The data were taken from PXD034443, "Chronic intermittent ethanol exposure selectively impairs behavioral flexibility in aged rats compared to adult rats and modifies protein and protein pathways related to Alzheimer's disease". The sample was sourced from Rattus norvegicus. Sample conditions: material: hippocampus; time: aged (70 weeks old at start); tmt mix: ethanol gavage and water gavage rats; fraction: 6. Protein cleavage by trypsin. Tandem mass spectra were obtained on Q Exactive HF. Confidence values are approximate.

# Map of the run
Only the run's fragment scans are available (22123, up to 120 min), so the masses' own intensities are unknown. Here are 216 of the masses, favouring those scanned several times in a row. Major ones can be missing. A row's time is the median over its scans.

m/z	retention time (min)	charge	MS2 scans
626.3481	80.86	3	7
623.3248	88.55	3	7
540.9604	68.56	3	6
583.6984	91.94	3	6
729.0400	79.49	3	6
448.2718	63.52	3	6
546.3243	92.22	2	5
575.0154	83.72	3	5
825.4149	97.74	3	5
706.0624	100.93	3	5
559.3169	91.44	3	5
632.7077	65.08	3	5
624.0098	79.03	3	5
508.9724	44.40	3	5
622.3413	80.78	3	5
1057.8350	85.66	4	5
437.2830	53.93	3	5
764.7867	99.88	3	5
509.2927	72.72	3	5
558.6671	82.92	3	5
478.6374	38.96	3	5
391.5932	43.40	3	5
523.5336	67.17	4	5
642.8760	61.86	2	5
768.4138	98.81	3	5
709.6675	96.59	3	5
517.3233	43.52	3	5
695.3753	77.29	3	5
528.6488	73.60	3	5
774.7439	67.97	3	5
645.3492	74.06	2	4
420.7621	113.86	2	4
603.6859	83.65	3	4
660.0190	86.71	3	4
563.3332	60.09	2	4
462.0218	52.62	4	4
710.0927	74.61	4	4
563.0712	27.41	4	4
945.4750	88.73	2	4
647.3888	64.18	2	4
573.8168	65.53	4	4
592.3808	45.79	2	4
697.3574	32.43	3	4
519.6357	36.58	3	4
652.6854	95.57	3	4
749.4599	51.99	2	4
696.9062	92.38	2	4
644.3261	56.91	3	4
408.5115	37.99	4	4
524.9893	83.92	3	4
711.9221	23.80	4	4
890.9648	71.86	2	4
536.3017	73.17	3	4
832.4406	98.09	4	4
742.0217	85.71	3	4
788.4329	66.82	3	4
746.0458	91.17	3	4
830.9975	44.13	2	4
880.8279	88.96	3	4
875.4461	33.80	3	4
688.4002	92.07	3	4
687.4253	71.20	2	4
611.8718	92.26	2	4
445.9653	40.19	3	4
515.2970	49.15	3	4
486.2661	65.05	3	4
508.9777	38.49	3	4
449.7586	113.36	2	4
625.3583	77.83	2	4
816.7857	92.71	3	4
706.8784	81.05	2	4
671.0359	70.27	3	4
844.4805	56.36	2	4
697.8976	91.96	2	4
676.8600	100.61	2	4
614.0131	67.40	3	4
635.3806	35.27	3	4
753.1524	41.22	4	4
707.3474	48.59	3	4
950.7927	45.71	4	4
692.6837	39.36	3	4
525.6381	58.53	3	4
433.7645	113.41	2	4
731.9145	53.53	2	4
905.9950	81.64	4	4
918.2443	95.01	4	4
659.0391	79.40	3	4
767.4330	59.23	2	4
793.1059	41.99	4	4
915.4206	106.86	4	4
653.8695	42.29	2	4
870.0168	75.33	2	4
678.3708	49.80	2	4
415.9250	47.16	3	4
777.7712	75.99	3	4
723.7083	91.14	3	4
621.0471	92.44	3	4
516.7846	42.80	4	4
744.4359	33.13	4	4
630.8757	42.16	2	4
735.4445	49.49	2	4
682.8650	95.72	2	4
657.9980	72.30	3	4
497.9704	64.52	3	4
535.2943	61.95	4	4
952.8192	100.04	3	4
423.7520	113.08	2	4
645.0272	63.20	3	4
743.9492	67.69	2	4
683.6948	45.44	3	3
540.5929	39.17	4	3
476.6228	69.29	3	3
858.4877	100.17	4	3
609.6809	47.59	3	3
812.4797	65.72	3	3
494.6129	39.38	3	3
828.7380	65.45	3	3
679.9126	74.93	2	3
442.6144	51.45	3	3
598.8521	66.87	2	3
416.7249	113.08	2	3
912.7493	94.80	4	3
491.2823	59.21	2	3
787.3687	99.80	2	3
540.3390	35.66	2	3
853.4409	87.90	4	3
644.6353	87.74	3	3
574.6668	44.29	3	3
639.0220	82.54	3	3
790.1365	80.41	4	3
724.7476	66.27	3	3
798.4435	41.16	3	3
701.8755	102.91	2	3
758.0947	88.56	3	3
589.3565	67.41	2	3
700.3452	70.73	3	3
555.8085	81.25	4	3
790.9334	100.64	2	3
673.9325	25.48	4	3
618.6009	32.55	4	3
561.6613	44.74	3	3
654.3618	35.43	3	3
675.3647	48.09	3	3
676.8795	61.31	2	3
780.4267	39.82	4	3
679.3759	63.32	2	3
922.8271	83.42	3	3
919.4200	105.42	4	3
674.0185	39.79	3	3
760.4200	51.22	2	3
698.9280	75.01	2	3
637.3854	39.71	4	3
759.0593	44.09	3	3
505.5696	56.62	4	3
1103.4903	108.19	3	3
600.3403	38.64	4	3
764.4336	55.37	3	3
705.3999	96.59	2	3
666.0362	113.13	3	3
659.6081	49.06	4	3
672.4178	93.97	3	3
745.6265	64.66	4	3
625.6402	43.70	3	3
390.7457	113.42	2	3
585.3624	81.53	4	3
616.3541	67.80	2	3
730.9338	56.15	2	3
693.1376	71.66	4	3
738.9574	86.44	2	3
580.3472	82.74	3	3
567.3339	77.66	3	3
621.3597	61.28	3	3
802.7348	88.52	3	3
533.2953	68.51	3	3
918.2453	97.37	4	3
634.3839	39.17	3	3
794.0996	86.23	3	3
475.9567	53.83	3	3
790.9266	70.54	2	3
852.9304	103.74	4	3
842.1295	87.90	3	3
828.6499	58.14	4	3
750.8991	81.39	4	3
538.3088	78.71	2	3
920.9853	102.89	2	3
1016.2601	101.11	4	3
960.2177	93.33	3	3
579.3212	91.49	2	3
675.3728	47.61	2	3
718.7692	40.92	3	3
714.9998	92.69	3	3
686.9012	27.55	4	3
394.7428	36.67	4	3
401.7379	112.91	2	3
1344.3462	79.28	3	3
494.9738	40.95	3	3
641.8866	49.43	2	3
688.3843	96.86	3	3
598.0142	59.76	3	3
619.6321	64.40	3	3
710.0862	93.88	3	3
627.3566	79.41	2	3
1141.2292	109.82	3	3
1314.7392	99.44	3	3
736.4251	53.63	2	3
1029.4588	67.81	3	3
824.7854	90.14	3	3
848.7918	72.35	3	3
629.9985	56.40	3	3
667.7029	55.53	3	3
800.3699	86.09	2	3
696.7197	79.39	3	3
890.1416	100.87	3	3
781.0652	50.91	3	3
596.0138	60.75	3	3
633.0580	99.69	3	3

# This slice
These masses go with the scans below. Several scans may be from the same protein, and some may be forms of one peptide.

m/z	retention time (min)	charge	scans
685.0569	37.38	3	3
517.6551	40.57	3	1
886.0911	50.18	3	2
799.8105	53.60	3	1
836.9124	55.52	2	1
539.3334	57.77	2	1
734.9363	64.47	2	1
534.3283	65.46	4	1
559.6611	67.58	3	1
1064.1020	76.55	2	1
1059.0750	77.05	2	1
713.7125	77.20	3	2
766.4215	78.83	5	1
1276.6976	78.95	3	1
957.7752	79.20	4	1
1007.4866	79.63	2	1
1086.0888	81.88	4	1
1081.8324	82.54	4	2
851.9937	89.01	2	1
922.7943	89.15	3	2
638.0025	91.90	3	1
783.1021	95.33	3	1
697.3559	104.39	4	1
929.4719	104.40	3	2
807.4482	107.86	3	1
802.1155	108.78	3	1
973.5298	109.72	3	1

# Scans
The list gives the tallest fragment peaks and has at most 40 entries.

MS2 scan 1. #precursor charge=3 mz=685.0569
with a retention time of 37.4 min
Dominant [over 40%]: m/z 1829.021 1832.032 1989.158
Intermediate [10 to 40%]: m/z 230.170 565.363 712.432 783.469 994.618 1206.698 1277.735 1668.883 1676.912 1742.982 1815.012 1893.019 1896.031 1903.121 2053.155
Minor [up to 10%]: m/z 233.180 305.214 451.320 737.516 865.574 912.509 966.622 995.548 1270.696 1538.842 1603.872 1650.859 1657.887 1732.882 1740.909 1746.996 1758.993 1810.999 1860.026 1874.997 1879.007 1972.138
Fragment matches:
  451.320 y1 +K[+304.2071]
  565.363 y2 +N
  712.432 y3 +F
  783.469 y4 +A
  912.509 y5 +E
  737.516 b1 +[+304.2071]-K[+304.2071]
  865.574 b2 +Q
  994.618 b3 +E
  1270.696 b5 +M[+15.9949]E
  995.548 y6-CH4SO
  1206.698 b5-CH4SO
  1277.735 b6-CH4SO
  1538.842 b8-CH4SO
  966.622 a3
  2053.155 p
  305.214 cleaved tag
Suggested sequence: [+304.2071]-K[+304.2071]QEM[+15.9949]EAFNK[+304.2071]
Conf.: 0.90
Protein: Spectrin beta chain, non-erythrocytic 2 (Sptbn2, Q9QWN8)

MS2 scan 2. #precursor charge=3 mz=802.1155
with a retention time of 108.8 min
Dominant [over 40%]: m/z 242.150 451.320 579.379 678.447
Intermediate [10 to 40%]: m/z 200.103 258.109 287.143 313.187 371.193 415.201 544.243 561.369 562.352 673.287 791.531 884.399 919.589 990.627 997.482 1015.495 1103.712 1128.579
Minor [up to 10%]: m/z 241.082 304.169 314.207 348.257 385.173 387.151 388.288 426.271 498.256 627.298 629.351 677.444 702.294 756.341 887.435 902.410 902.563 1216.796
Fragment matches:
  451.320 y1 +K[+304.2071]
  579.379 y2 +Q
  678.447 y3 +V
  791.531 y4 +I
  919.589 y5 +Q
  990.627 y6 +A
  1103.712 y7 +I
  1216.796 y8 +I
  287.143 b2 +[+42.0106]-ML
  415.201 b3 +Q
  544.243 b4 +E
  673.287 b5 +E
  561.369 y2-H2O
  562.352 y2-NH3
  902.563 y5-NH3
  200.103 int AQ
  242.150 int LQ
  258.109 int QE
  313.187 int IAQ
  314.207 int LSL
  371.193 int LQE
  387.151 int QEE
  426.271 int IIAQ
Suggested sequence: [+42.0106]-MLQEESDLSLIIAQIVQK[+304.2071]
Conf.: 0.99
Protein: TBC1 domain family, member 19 (Tbc1d19, A6IJF4)

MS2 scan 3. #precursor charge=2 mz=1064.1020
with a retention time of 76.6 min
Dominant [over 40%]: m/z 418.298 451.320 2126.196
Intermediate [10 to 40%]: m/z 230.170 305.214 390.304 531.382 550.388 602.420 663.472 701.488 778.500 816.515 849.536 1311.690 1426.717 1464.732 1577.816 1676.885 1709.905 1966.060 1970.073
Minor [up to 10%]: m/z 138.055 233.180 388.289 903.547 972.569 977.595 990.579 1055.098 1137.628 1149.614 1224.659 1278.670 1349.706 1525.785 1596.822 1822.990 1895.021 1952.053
Fragment matches:
  451.320 y1 +K[+304.2071]
  550.388 y2 +V
  663.472 y3 +L
  778.500 y4 +D
  849.536 y5 +A
  977.595 y6 +Q
  1137.628 y7 +C[+57.0215]
  1224.659 y8 +S
  1311.690 y9 +S
  1426.717 y10 +D
  1525.785 y11 +V
  1596.822 y12 +A
  1709.905 y13 +L
  418.298 b1 +[+304.2071]-I
  531.382 b2 +L
  602.420 b3 +A
  701.488 b4 +V
  816.515 b5 +D
  903.547 b6 +S
  990.579 b7 +S
  1278.670 b9 +C[+57.0215]Q
  1349.706 b10 +A
  1464.732 b11 +D
  1577.816 b12 +L
  1676.885 b13 +V
  972.569 b7-H2O
  390.304 a1
  1055.098 p-H2O++
  305.214 cleaved tag
Suggested sequence: [+304.2071]-ILAVDSSC[+57.0215]QADLVK[+304.2071]
Conf.: 0.99
Protein: Regulatory associated protein of MTOR, complex 1 (Rptor, D3ZDU2)

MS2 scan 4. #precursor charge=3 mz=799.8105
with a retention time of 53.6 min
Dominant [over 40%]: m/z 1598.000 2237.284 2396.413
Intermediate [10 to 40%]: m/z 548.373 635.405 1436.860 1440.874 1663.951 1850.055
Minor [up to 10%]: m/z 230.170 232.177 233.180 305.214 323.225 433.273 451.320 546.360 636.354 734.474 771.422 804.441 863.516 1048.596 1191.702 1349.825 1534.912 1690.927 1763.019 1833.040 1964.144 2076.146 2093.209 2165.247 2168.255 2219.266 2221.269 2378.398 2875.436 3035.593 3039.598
Fragment matches:
  451.320 y1 +K[+304.2071]
  548.373 y2 +P
  635.405 y3 +S
  734.474 y4 +V
  863.516 y5 +E
  1048.596 y7 +GQ
  433.273 b1 +[+304.2071]-Q
  546.360 b2 +I
  804.441 b4 +EE
  1349.825 b6 +LK[+304.2071]
  1534.912 b8 +GQ
  1663.951 b9 +E
  1763.019 b10 +V
  1850.055 b11 +S
  1833.040 b11-NH3
  305.214 cleaved tag
Suggested sequence: [+304.2071]-QIEELK[+304.2071]GQEVSPK[+304.2071]
Conf.: 0.99
Protein: Ubiquitin carboxyl-terminal hydrolase isozyme L1 (Uchl1, Q00981)

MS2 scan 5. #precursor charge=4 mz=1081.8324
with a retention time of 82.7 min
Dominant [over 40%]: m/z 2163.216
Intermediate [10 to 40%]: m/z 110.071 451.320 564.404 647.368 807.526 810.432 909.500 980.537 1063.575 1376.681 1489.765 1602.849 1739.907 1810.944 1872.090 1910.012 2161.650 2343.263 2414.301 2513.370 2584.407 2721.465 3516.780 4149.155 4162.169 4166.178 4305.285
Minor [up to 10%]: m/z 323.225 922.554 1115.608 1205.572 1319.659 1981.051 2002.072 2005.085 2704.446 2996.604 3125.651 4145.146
Fragment matches:
  451.320 y1 +K[+304.2071]
  564.404 y2 +L
  807.526 y5 +GSV
  922.554 y6 +D
  1115.608 y14++
  1319.659 b10
  1376.681 b11 +G
  1489.765 b12 +L
  1602.849 b13 +I
  1739.907 b14 +H
  1810.944 b15 +A
  1910.012 b16 +V
  1981.051 b17 +A
  2704.446 y19-H2O
  110.071 immonium H
Suggested sequence: [+304.2071]-QTIGN[-17.0265]SC[+57.0215]GTIGLIHAVANNQDK[+304.2071]LEFEDGSVLK[+304.2071]
Conf.: 0.20
Next best: [+304.2071]-Q[-17.0265]TIGNSC[+57.0215]GTIGLIHAVANNQDK[+304.2071]LEFEDGSVLK[+304.2071] (confidence 0.10)
Too few site-determining ions to place the modification firmly.
Protein: Ubiquitin carboxyl-terminal hydrolase isozyme L1 (Uchl1, Q00981), if the peptide is right

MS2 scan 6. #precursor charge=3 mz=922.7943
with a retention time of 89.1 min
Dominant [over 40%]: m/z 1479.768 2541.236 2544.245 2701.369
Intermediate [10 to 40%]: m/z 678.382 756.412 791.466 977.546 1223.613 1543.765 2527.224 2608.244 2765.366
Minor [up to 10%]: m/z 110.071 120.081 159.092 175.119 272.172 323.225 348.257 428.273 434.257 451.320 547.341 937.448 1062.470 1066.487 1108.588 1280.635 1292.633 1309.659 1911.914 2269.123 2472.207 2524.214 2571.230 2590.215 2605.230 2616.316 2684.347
Fragment matches:
  175.119 y1 +R
  272.172 y2 +P
  428.273 y3 +R
  756.412 y6 +AQE
  1543.765 y13
  434.257 b1 +[+304.2071]-E
  547.341 b2 +L
  678.382 b3 +M
  791.466 b4 +L
  977.546 b5 +W
  1108.588 b6 +M
  1223.613 b7 +D
  1280.635 b8 +G
  1309.659 y11-CH4SO
  1479.768 y13-CH4SO
  1911.914 y16-CH4SO
  2269.123 y19-CH4SO
  159.092 immonium W
Suggested sequence: [+304.2071]-ELMLWMDGINLQM[+15.9949]DAQERPR
Conf.: 0.99
Protein: Spectrin beta chain, non-erythrocytic 2 (Sptbn2, Q9QWN8)

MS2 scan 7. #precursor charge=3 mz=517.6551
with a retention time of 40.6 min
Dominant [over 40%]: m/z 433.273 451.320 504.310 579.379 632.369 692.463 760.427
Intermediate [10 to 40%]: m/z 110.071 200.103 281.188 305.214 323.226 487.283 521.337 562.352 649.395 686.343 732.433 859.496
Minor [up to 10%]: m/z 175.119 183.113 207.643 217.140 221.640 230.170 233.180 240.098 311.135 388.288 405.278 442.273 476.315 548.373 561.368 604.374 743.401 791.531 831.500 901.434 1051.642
Fragment matches:
  451.320 y1 +K[+304.2071]
  579.379 y2 +Q
  692.463 y3 +I
  791.531 y4 +V
  433.273 b1 +[+304.2071]-Q
  504.310 b2 +A
  632.369 b3 +Q
  760.427 b4 +Q
  859.496 b5 +V
  561.368 y2-H2O
  562.352 y2-NH3
  487.283 b2-NH3
  743.401 b4-NH3
  405.278 a1
  476.315 a2
  604.374 a3
  732.433 a4
  831.500 a5
  200.103 int AQ
  305.214 cleaved tag
Suggested sequence: [+304.2071]-QAQQVIQK[+304.2071]
Conf.: 0.99
Protein: Regulatory associated protein of MTOR, complex 1 (Rptor, D3ZDU2)

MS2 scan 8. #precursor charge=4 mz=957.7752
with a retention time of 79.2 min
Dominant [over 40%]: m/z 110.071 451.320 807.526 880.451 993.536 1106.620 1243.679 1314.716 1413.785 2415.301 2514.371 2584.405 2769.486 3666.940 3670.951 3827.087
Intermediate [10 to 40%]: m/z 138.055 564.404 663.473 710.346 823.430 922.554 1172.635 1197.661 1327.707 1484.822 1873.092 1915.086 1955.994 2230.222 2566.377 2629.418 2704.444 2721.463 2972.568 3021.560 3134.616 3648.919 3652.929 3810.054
Fragment matches:
  451.320 y1 +K[+304.2071]
  564.404 y2 +L
  663.473 y3 +V
  807.526 y5 +GS
  922.554 y6 +D
  1327.707 y9 +EFE
  1873.092 y11 +K[+304.2071]L
  2230.222 y14 +NQD
  1172.635 y15++ +N
  2415.301 y16 +A
  2514.371 y17 +V
  710.346 b4
  823.430 b5 +I
  880.451 b6 +G
  993.536 b7 +L
  1106.620 b8 +I
  1243.679 b9 +H
  1314.716 b10 +A
  1413.785 b11 +V
  1484.822 b12 +A
  1955.994 b16
  3021.560 b22
  2704.444 y19-H2O
  110.071 immonium H
Suggested sequence: [+304.2071]-SC[+57.0215]GTIGLIHAVANNQDK[+304.2071]LEFEDGSVLK[+304.2071]
Conf.: 0.99
Protein: Ubiquitin carboxyl-terminal hydrolase isozyme L1 (Uchl1, Q00981)

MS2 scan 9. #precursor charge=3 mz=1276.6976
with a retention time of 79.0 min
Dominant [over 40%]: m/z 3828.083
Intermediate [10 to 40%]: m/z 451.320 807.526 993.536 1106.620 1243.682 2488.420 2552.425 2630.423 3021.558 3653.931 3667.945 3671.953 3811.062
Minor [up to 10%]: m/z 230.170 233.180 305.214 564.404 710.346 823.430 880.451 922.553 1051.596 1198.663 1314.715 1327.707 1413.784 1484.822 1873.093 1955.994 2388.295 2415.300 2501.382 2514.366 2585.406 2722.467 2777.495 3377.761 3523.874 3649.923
The same neutral mass as scan 8, at another charge and at about the same time. Recurring here: scan 8's y1, y2, y5, y6, y9, y11, y16 and y17.
Fragment matches:
  451.320 y1 +K[+304.2071]
  564.404 y2 +L
  807.526 y5 +GSV
  922.553 y6 +D
  1051.596 y7 +E
  1198.663 y8 +F
  1327.707 y9 +E
  1873.093 y11 +K[+304.2071]L
  2415.300 y16
  2514.366 y17 +V
  2585.406 y18 +A
  2722.467 y19 +H
  710.346 b4
  823.430 b5 +I
  880.451 b6 +G
  993.536 b7 +L
  1106.620 b8 +I
  1243.682 b9 +H
  1314.715 b10 +A
  1413.784 b11 +V
  1484.822 b12 +A
  1955.994 b16
  2388.295 b17 +K[+304.2071]
  2501.382 b18 +L
  2630.423 b19 +E
  2777.495 b20 +F
  3021.558 b22 +ED
  3377.761 b26
  3828.083 p
  305.214 cleaved tag
Suggested sequence: [+304.2071]-SC[+57.0215]GTIGLIHAVANNQDK[+304.2071]LEFEDGSVLK[+304.2071]
Conf.: 0.99
Protein: Ubiquitin carboxyl-terminal hydrolase isozyme L1 (Uchl1, Q00981)

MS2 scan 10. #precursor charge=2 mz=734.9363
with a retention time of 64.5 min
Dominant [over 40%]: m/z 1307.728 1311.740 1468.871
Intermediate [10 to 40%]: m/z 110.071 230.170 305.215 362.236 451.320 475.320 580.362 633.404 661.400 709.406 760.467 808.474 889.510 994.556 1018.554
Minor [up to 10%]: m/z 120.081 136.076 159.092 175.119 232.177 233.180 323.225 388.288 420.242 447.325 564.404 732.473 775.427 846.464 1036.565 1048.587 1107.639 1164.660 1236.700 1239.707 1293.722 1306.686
Fragment matches:
  451.320 y1 +K[+304.2071]
  580.362 y2 +E
  709.406 y3 +E
  808.474 y4 +V
  994.556 y5 +W
  1107.639 y6 +L
  362.236 b1 +[+304.2071]-G
  475.320 b2 +L
  661.400 b3 +W
  760.467 b4 +V
  889.510 b5 +E
  1018.554 b6 +E
  447.325 a2
  633.404 a3
  732.473 a4
  1468.871 p
  159.092 immonium W
  305.215 cleaved tag
Suggested sequence: [+304.2071]-GLWVEEK[+304.2071]
Conf.: 0.99
Protein: Spectrin beta chain, non-erythrocytic 2 (Sptbn2, Q9QWN8)

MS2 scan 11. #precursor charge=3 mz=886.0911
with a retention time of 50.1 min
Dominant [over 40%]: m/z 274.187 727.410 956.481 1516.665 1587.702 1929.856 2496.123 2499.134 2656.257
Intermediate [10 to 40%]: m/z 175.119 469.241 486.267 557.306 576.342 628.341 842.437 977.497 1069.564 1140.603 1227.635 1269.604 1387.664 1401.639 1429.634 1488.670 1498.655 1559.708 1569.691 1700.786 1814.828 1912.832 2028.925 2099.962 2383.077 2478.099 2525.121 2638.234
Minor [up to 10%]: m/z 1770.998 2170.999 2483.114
Fragment matches:
  175.119 y1 +R
  274.187 y2 +V
  486.267 y4 +PD
  557.306 y5 +A
  628.341 y6 +A
  727.410 y7 +V
  842.437 y8 +D
  956.481 y9 +N
  1069.564 y10 +L
  1140.603 y11 +A
  1227.635 y12 +S
  1387.664 y13 +C[+57.0215]
  576.342 b2 +[+304.2071]-RD
  977.497 b6
  1269.604 b8 +YE
  1429.634 b9 +C[+57.0215]
  1516.665 b10 +S
  1587.702 b11 +A
  1700.786 b12 +L
  1814.828 b13 +N
  1929.856 b14 +D
  2028.925 b15 +V
  2099.962 b16 +A
  2170.999 b17 +A
  2383.077 b19 +PD
  469.241 y4-NH3
  1498.655 b10-H2O
  1569.691 b11-H2O
  1912.832 b14-NH3
  1401.639 a9
  1488.670 a10
  1559.708 a11
  2656.257 p
Suggested sequence: [+304.2071]-RDQSGEYEC[+57.0215]SALNDVAAPDVR
Conf.: 0.99
Protein: Opioid-binding protein/cell adhesion molecule (Opcml, P32736)

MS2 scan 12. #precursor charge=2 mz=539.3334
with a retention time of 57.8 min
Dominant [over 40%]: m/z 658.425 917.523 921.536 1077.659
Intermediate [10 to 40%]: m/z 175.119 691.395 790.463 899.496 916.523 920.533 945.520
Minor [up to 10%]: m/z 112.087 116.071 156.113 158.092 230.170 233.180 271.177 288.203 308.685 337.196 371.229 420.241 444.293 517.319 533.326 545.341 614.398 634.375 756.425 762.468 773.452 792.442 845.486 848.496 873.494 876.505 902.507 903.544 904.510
Fragment matches:
  175.119 y1 +R
  288.203 y2 +L
  444.293 y4 +GV
  545.341 y5 +T
  658.425 y6 +L
  420.241 b1 +[+304.2071]-D
  533.326 b2 +L
  634.375 b3 +T
  691.395 b4 +G
  790.463 b5 +V
  903.544 b6 +L
  158.092 y1-NH3
  271.177 y2-NH3
  762.468 a5
  1077.659 p
  371.229 int LTGV
  112.087 immonium R-NH3
Suggested sequence: [+304.2071]-DLTGVLR
Conf.: 0.99
Protein: Spectrin beta chain, non-erythrocytic 2 (Sptbn2, Q9QWN8)

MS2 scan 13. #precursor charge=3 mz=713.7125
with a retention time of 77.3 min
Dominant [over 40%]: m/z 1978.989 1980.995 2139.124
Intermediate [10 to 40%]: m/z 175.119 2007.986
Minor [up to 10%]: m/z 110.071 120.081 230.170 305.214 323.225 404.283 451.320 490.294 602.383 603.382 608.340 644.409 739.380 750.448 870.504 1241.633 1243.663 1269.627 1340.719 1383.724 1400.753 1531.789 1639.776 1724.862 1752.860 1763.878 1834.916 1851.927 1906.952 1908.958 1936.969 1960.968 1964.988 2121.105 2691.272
Fragment matches: no assignments
Suggested sequence: no peptide assigned

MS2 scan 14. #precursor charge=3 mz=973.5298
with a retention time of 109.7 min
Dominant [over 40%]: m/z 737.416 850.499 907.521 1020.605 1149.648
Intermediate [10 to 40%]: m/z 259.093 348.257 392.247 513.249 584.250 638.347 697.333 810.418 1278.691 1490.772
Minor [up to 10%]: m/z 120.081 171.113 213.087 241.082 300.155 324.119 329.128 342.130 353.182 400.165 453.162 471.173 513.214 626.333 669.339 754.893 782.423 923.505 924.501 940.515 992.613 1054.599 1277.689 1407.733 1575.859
Fragment matches:
  1054.599 y10
  638.347 b3 +[+304.2071]-FAD
  737.416 b4 +V
  850.499 b5 +L
  907.521 b6 +G
  1020.605 b7 +L
  1149.648 b8 +E
  1278.691 b9 +E
  1407.733 b10 +E
  1490.772 b11-H2O
  992.613 a7
  171.113 int LG
  241.082 int EE-H2O
  259.093 int EE
  300.155 int GLE
  329.128 int PAC[+57.0215]
  353.182 int PSPA
  400.165 int PAC[+57.0215]A
  513.214 int PSPAC[+57.0215]
  513.249 int PAC[+57.0215]AL
  584.250 int PSPAC[+57.0215]A
  626.333 int PAC[+57.0215]ALL
  120.081 immonium F
Suggested sequence: [+304.2071]-FADVLGLEEETLGSVPSPAC[+57.0215]ALLLL
Conf.: 0.90
Protein: Ubiquitin carboxyl-terminal hydrolase isozyme L1 (Uchl1, Q00981)

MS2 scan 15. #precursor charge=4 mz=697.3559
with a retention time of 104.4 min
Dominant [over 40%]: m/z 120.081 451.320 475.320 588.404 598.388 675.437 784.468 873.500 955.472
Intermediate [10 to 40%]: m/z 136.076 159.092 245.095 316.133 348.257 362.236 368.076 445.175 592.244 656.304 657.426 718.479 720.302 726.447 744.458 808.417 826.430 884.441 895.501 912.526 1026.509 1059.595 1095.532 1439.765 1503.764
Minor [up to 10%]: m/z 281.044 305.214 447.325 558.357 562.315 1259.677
Fragment matches:
  451.320 y1 +K[+304.2071]
  598.388 y2 +F
  784.468 y3 +W
  912.526 y4 +Q
  1059.595 y5 +F
  1259.677 y7 +AE
  1503.764 y9 +PM[+15.9949]
  362.236 b1 +[+304.2071]-G
  475.320 b2 +I
  588.404 b3 +L
  675.437 b4 +S
  826.430 b5 +C[+47.9847]
  955.472 b6 +E
  1026.509 b7 +A
  895.501 y4-NH3
  1439.765 y9-CH4SO
  657.426 b4-H2O
  808.417 b5-H2O
  1095.532 b8-H2O
  447.325 a2
  245.095 int PM[+15.9949]
  281.044 int C[+47.9847]E
  316.133 int PM[+15.9949]A
  368.076 int SC[+47.9847]E
  445.175 int PM[+15.9949]AE
  592.244 int PM[+15.9949]AEF
  720.302 int PM[+15.9949]AEFQ
  120.081 immonium F
  159.092 immonium W
  305.214 cleaved tag
Suggested sequence: [+304.2071]-GILSC[+47.9847]EASAVPM[+15.9949]AEFQWFK[+304.2071]
Conf.: 0.80
Next best: [+304.2071]-GILSC[+47.9847]EASAVP[+15.9949]MAEFQWFK[+304.2071] (confidence 0.10)
Too few site-determining ions to place the modification firmly.
Protein: Opioid-binding protein/cell adhesion molecule (Opcml, P32736)

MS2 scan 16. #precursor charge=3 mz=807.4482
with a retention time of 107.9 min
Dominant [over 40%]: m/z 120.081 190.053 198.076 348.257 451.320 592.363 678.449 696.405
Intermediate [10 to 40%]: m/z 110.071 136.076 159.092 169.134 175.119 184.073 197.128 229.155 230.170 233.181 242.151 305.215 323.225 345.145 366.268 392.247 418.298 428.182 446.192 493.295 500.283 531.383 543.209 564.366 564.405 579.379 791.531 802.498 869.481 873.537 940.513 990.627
Against scan 2, the neutral mass is about 16.00 Da heavier. Recurring here: that scan's y1, y2, y3, y4 and y6.
Fragment matches:
  451.320 y1 +K[+304.2071]
  579.379 y2 +Q
  678.449 y3 +V
  791.531 y4 +I
  990.627 y6 +AQ
  190.053 b1 +[+42.0106]-M[+15.9949]
  543.209 b4-NH3
  305.215 cleaved tag
Suggested sequence: [+42.0106]-M[+15.9949]LQEESDLSLIIAQIVQK[+304.2071]
Conf.: 0.90
Protein: TBC1 domain family, member 19 (Tbc1d19, A6IJF4)

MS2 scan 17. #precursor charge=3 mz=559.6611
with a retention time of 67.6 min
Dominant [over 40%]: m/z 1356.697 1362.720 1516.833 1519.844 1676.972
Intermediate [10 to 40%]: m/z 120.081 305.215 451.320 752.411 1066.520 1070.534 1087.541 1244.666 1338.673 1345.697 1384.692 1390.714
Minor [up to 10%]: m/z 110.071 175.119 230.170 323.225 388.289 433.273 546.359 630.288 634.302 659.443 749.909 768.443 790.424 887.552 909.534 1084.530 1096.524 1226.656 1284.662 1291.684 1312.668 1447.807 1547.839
Fragment matches:
  451.320 y1 +K[+304.2071]
  768.443 y4 +TTD
  433.273 b1 +[+304.2071]-Q
  546.359 b2 +L
  659.443 b3 +L
  909.534 b5 +LD[+21.9819]
  1226.656 b8 +TTD
  1676.972 p
  305.215 cleaved tag
Suggested sequence: [+304.2071]-QLLLDTTDK[+304.2071] with a sodium ion in place of a proton (+21.982 Da); the site is not settled
Conf.: 0.40
Protein: Spectrin beta chain, non-erythrocytic 2 (Sptbn2, Q9QWN8), if the peptide is right

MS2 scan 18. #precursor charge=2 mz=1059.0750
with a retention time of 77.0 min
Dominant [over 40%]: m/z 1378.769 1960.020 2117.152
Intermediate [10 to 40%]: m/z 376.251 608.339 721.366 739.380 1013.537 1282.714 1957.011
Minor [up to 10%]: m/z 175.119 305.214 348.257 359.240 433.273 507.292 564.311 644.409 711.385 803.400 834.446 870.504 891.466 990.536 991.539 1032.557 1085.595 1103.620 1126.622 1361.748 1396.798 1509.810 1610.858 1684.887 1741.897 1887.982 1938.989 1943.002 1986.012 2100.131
Fragment matches:
  175.119 y1 +R
  644.409 y6
  870.504 y8 +PE
  1085.595 y10 +SQ
  1378.769 y13 +PPV
  1509.810 y14 +M
  1610.858 y15 +T
  1741.897 y16 +M
  376.251 b1 +[+304.2071]-A
  507.292 b2 +M
  608.339 b3 +T
  739.380 b4 +M
  1032.557 b7 +PPV
  1361.748 y13-NH3
  721.366 b4-H2O
  348.257 a1
  711.385 a4
  2117.152 p
  305.214 cleaved tag
Suggested sequence: [+304.2071]-AMTMPPVSQPEGSIVLR
Conf.: 0.99
Protein: Spectrin beta chain, non-erythrocytic 2 (Sptbn2, Q9QWN8)

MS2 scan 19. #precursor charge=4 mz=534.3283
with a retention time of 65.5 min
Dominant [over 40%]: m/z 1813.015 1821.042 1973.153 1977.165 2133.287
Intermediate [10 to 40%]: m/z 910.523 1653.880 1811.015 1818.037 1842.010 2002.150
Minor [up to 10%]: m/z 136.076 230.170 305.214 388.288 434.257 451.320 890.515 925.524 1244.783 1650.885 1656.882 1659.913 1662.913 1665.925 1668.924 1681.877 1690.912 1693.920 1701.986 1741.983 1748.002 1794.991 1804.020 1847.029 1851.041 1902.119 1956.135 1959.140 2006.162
Fragment matches: no assignments
Suggested sequence: unassigned

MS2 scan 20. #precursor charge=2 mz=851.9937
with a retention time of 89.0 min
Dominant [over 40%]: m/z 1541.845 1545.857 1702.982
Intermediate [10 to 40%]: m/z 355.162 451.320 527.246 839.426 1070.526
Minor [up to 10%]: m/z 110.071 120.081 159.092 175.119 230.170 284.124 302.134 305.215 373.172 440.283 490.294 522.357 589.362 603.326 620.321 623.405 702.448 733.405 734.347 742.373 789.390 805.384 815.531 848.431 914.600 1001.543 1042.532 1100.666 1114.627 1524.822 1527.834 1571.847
Fragment matches:
  175.119 y1 +R
  603.326 y4 +LWE
  789.390 y6 +GE
  1001.543 y8 +LV
  1114.627 y9 +L
  490.294 b2 +[+304.2071]-GQ
  589.362 b3 +V
  702.448 b4 +L
  815.531 b5 +L
  914.600 b6 +V
  1100.666 b8 +GE
  1702.982 p
  159.092 immonium W
  305.215 cleaved tag
Suggested sequence: [+304.2071]-GQVLLVGELWER
Conf.: 0.99
Protein: Similar to human chromosome 2 open reading frame 72 (C9h2orf72, D4A6R4)

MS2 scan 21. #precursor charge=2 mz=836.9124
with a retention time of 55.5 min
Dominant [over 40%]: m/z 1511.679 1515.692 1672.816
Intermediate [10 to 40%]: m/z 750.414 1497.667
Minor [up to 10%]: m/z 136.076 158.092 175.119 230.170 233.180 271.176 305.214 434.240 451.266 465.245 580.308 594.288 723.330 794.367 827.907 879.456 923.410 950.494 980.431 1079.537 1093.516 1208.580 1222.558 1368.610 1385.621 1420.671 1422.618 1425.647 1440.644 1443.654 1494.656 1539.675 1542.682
Fragment matches:
  175.119 y1 +R
  451.266 y3 +YL
  580.308 y4 +E
  750.414 y6 +GI
  879.456 y7 +E
  950.494 y8 +A
  1079.537 y9 +E
  1208.580 y10 +E
  465.245 b1 +[+304.2071]-C[+57.0215]
  594.288 b2 +E
  723.330 b3 +E
  794.367 b4 +A
  923.410 b5 +E
  980.431 b6 +G
  1093.516 b7 +I
  1222.558 b8 +E
  1385.621 b9 +Y
  158.092 y1-NH3
  271.176 y2-NH3
  434.240 y3-NH3
  827.907 p-H2O++
  1672.816 p
  136.076 immonium Y
  305.214 cleaved tag
Suggested sequence: [+304.2071]-C[+57.0215]EEAEGIEYLR
Conf.: 0.99
Protein: RAP1 GTPase activating protein 2 (Rap1gap2, A0A8I6AMZ1)

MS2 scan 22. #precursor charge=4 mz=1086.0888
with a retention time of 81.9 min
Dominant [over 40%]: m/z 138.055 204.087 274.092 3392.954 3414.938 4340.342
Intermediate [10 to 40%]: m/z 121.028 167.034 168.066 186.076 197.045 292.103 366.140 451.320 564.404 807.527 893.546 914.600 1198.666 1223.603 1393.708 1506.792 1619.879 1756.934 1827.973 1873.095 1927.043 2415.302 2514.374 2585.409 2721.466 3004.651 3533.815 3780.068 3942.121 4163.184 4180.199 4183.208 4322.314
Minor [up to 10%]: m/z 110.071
Relative to scan 8, the neutral mass is about 513.25 Da heavier. Shared peaks include scan 8's y1, y2, y5, y11, y16 and y17. Shifted by that mass: that scan's b4 to 1223.603 (b9 here), b6 to 1393.708 (b11 here), b7 to 1506.792 (b12 here), b8 to 1619.879 (b13 here), b9 to 1756.934 (b14 here).
Fragment matches:
  451.320 y1 +K[+304.2071]
  564.404 y2 +L
  807.527 y5 +GSV
  1198.666 y8 +FED
  1873.095 y11 +K[+304.2071]LE
  2415.302 y16
  2514.374 y17 +V
  2585.409 y18 +A
  1223.603 b9
  1393.708 b11 +IG
  1506.792 b12 +L
  1619.879 b13 +I
  1756.934 b14 +H
  1827.973 b15 +A
  1927.043 b16 +V
  110.071 immonium H
Suggested sequence: [+304.2071]-QTIGNSC[+57.0215]GTIGLIHAVANNQDK[+304.2071]LEFEDGSVLK[+304.2071]
Conf.: 0.90
Protein: Ubiquitin carboxyl-terminal hydrolase isozyme L1 (Uchl1, Q00981)

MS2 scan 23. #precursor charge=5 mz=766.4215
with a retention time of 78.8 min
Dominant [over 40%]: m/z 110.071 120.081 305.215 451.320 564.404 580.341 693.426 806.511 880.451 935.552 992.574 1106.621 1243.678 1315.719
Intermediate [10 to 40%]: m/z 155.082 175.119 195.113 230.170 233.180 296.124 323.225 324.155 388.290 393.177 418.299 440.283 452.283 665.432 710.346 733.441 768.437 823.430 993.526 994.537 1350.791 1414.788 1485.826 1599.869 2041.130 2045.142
The same neutral mass as scan 9, at another charge and at about the same time. Recurring here: scan 9's b4, b5, b6, b8, b9, y1 and y2.
Fragment matches:
  451.320 y1 +K[+304.2071]
  564.404 y2 +L
  710.346 b4
  823.430 b5 +I
  880.451 b6 +G
  1106.621 b8 +LI
  1243.678 b9 +H
  1315.719 b19++
  110.071 immonium H
  120.081 immonium F
  305.215 cleaved tag
Suggested sequence: [+304.2071]-SC[+57.0215]GTIGLIHAVANNQDK[+304.2071]LEFEDGSVLK[+304.2071]
Conf.: 0.90
Protein: Ubiquitin carboxyl-terminal hydrolase isozyme L1 (Uchl1, Q00981)

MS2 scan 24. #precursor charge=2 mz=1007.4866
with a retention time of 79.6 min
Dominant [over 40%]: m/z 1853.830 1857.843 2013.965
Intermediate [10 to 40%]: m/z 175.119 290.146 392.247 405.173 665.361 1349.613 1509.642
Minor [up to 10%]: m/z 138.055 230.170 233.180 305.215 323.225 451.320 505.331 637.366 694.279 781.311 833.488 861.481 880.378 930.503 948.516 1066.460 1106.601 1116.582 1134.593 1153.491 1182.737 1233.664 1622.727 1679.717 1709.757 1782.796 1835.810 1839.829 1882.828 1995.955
Fragment matches:
  175.119 y1 +R
  290.146 y2 +D
  405.173 y3 +D
  694.279 y5 +AW[+31.9898]
  781.311 y6 +S
  880.378 y7 +V
  1066.460 y8 +W
  1153.491 y9 +S
  1349.613 y11 +PV
  1509.642 y12 +C[+57.0215]
  1622.727 y13 +L
  392.247 b1 +[+304.2071]-S
  505.331 b2 +L
  665.361 b3 +C[+57.0215]
  861.481 b5 +PV
  948.516 b6 +S
  1134.593 b7 +W
  1233.664 b8 +V
  930.503 b6-H2O
  1116.582 b7-H2O
  637.366 a3
  833.488 a5
  1106.601 a7
  2013.965 p
  305.215 cleaved tag
Suggested sequence: [+304.2071]-SLC[+57.0215]PVSWVSAW[+31.9898]DDR
Conf.: 0.90
Protein: Cytochrome c oxidase subunit 6B1 (Cox6b1, A6JA04)

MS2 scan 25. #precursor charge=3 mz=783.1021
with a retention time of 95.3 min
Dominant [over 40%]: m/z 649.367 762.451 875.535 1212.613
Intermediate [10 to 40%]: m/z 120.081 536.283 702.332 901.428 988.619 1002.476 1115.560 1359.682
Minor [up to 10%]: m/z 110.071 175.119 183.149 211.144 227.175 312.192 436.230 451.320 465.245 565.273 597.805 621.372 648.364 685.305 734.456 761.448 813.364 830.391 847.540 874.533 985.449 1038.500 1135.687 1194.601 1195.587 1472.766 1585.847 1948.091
Fragment matches:
  175.119 y1 +R
  436.230 y3 +NF
  565.273 y4 +E
  702.332 y5 +H
  830.391 y6 +Q
  901.428 y7 +A
  1002.476 y8 +T
  1115.560 y9 +L
  1212.613 y10 +P
  1359.682 y11 +F
  1472.766 y12 +L
  1585.847 y13 +L
  465.245 b1 +[+304.2071]-C[+57.0215]
  536.283 b2 +A
  649.367 b3 +L
  762.451 b4 +L
  875.535 b5 +L
  988.619 b6 +L
  1135.687 b7 +F
  685.305 y5-NH3
  813.364 y6-NH3
  985.449 y8-NH3
  1194.601 y10-H2O
  1195.587 y10-NH3
  597.805 y10-H2O++
  621.372 a3
  734.456 a4
  847.540 a5
  183.149 int PL-CO
  211.144 int PL
  227.175 int LL
  312.192 int PLT
  110.071 immonium H
  120.081 immonium F
Suggested sequence: [+304.2071]-C[+57.0215]ALLLLFPLTAQHENFR
Conf.: 0.99
Protein: Ubiquitin carboxyl-terminal hydrolase isozyme L1 (Uchl1, Q00981)

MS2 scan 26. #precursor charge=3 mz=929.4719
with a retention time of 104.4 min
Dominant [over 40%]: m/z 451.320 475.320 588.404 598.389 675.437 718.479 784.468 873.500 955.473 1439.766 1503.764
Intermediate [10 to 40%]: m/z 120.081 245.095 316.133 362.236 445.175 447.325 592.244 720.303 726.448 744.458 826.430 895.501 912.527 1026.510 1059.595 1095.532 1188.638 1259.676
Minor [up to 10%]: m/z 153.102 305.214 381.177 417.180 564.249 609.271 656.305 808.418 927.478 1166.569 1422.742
Fragment matches:
  451.320 y1 +K[+304.2071]
  598.389 y2 +F
  784.468 y3 +W
  912.527 y4 +Q
  1059.595 y5 +F
  1188.638 y6 +E
  1259.676 y7 +A
  1503.764 y9 +PM[+15.9949]
  362.236 b1 +[+304.2071]-G
  475.320 b2 +I
  588.404 b3 +L
  675.437 b4 +S
  826.430 b5 +C[+47.9847]
  955.473 b6 +E
  1026.510 b7 +A
  895.501 y4-NH3
  1439.766 y9-CH4SO
  808.418 b5-H2O
  1095.532 b8-H2O
  1166.569 b9-H2O
  447.325 a2
  927.478 a6
  245.095 int PM[+15.9949]
  316.133 int PM[+15.9949]A
  445.175 int PM[+15.9949]AE
  592.244 int PM[+15.9949]AEF
  720.303 int PM[+15.9949]AEFQ
  120.081 immonium F
  305.214 cleaved tag
Suggested sequence: [+304.2071]-GILSC[+47.9847]EASAVPM[+15.9949]AEFQWFK[+304.2071]
Conf.: 0.80
Next best: [+304.2071]-GILSC[+47.9847]EASAVP[+15.9949]MAEFQWFK[+304.2071] (confidence 0.10)
Too few site-determining ions to place the modification firmly.
Protein: Opioid-binding protein/cell adhesion molecule (Opcml, P32736)

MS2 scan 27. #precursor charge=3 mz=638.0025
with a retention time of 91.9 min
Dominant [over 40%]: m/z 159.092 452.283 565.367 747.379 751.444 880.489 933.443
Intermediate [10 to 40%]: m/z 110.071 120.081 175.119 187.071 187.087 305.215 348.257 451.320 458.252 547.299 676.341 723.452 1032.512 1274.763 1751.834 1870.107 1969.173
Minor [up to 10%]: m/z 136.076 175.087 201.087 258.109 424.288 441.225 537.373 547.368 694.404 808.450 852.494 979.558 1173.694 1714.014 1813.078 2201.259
Fragment matches:
  175.119 y1 +R
  547.299 y4 +AW[+15.9949]V
  676.341 y5 +E
  747.379 y6 +A
  933.443 y8 +GE
  1032.512 y9 +V
  452.283 b1 +[+304.2071]-F
  565.367 b2 +L
  751.444 b3 +W
  880.489 b4 +E
  979.558 b5 +V
  458.252 y3-H2O
  424.288 a1
  537.373 a2
  723.452 a3
  852.494 a4
  187.071 int GE
  201.087 int EA
  258.109 int GEA
  120.081 immonium F
  159.092 immonium W
  305.215 cleaved tag
Suggested sequence: [+304.2071]-FLWEVGEAEAW[+15.9949]VR
Conf.: 0.70
Protein: Spectrin beta chain, non-erythrocytic 2 (Sptbn2, Q9QWN8), if the peptide is right

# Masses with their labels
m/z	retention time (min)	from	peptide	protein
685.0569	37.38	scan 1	[+304.2071]-K[+304.2071]QEM[+15.9949]EAFNK[+304.2071]	Sptbn2
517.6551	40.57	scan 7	[+304.2071]-QAQQVIQK[+304.2071]	Rptor
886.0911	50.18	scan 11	[+304.2071]-RDQSGEYEC[+57.0215]SALNDVAAPDVR	Opcml
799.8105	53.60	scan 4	[+304.2071]-QIEELK[+304.2071]GQEVSPK[+304.2071]	Uchl1
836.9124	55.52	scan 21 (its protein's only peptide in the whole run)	[+304.2071]-C[+57.0215]EEAEGIEYLR	Rap1gap2 (rests on one peptide)
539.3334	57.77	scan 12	[+304.2071]-DLTGVLR	Sptbn2
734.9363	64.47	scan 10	[+304.2071]-GLWVEEK[+304.2071]	Sptbn2
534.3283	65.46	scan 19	unknown	-
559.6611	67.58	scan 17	[+304.2071]-QLLLDTTDK[+304.2071] and a sodium ion in place of a proton (+21.982 Da), position not fixed by the fragments (only a guess)	Sptbn2, if the peptide is right
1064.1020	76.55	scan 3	[+304.2071]-ILAVDSSC[+57.0215]QADLVK[+304.2071]	Rptor
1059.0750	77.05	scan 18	[+304.2071]-AMTMPPVSQPEGSIVLR	Sptbn2
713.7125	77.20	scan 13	unknown	-
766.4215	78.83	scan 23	[+304.2071]-SC[+57.0215]GTIGLIHAVANNQDK[+304.2071]LEFEDGSVLK[+304.2071]	Uchl1
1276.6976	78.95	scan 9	[+304.2071]-SC[+57.0215]GTIGLIHAVANNQDK[+304.2071]LEFEDGSVLK[+304.2071]	Uchl1
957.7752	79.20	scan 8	[+304.2071]-SC[+57.0215]GTIGLIHAVANNQDK[+304.2071]LEFEDGSVLK[+304.2071]	Uchl1
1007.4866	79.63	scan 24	[+304.2071]-SLC[+57.0215]PVSWVSAW[+31.9898]DDR	Cox6b1
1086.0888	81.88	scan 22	[+304.2071]-QTIGNSC[+57.0215]GTIGLIHAVANNQDK[+304.2071]LEFEDGSVLK[+304.2071]	Uchl1
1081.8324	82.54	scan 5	[+304.2071]-QTIGN[-17.0265]SC[+57.0215]GTIGLIHAVANNQDK[+304.2071]LEFEDGSVLK[+304.2071] (only a guess)	Uchl1, if the peptide is right
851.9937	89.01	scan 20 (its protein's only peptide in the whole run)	[+304.2071]-GQVLLVGELWER	C9h2orf72 (rests on one peptide)
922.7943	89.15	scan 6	[+304.2071]-ELMLWMDGINLQM[+15.9949]DAQERPR	Sptbn2
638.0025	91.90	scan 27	[+304.2071]-FLWEVGEAEAW[+15.9949]VR (uncertain)	Sptbn2, if the peptide is right
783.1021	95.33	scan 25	[+304.2071]-C[+57.0215]ALLLLFPLTAQHENFR	Uchl1
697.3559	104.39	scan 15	[+304.2071]-GILSC[+47.9847]EASAVPM[+15.9949]AEFQWFK[+304.2071] (site uncertain)	Opcml
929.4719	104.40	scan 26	[+304.2071]-GILSC[+47.9847]EASAVPM[+15.9949]AEFQWFK[+304.2071] (site uncertain)	Opcml
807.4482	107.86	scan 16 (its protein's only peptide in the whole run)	[+42.0106]-M[+15.9949]LQEESDLSLIIAQIVQK[+304.2071]	Tbc1d19 (rests on one peptide)
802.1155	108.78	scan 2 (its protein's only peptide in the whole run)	[+42.0106]-MLQEESDLSLIIAQIVQK[+304.2071]	Tbc1d19 (rests on one peptide)
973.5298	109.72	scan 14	[+304.2071]-FADVLGLEEETLGSVPSPAC[+57.0215]ALLLL	Uchl1

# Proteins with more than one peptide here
- Scans 1, 6, 10, 12 and 18: 5 peptides of Spectrin beta chain, non-erythrocytic 2 (Sptbn2, Q9QWN8). These scans cover residues 672-678, 865-871, 1918-1937, 2228-2236 and 2352-2368 of its 2388 residues. Scans 17 and 27 may belong here too.
- Scans 3 and 7: 2 peptides of Regulatory associated protein of MTOR, complex 1 (Rptor, D3ZDU2). These scans cover residues 516-529 and 1019-1026 of its 1353 residues.
- Scans 4, 8, 9, 14, 22, 23 and 25: 5 peptides of Ubiquitin carboxyl-terminal hydrolase isozyme L1 (Uchl1, Q00981). These scans cover residues 28-63, 66-78 and 84-115 of its 223 residues. Scan 5 may belong here too.
- Scans 11, 15 and 26: 2 peptides of Opioid-binding protein/cell adhesion molecule (Opcml, P32736). These scans cover residues 194-214 and 240-258 of its 345 residues.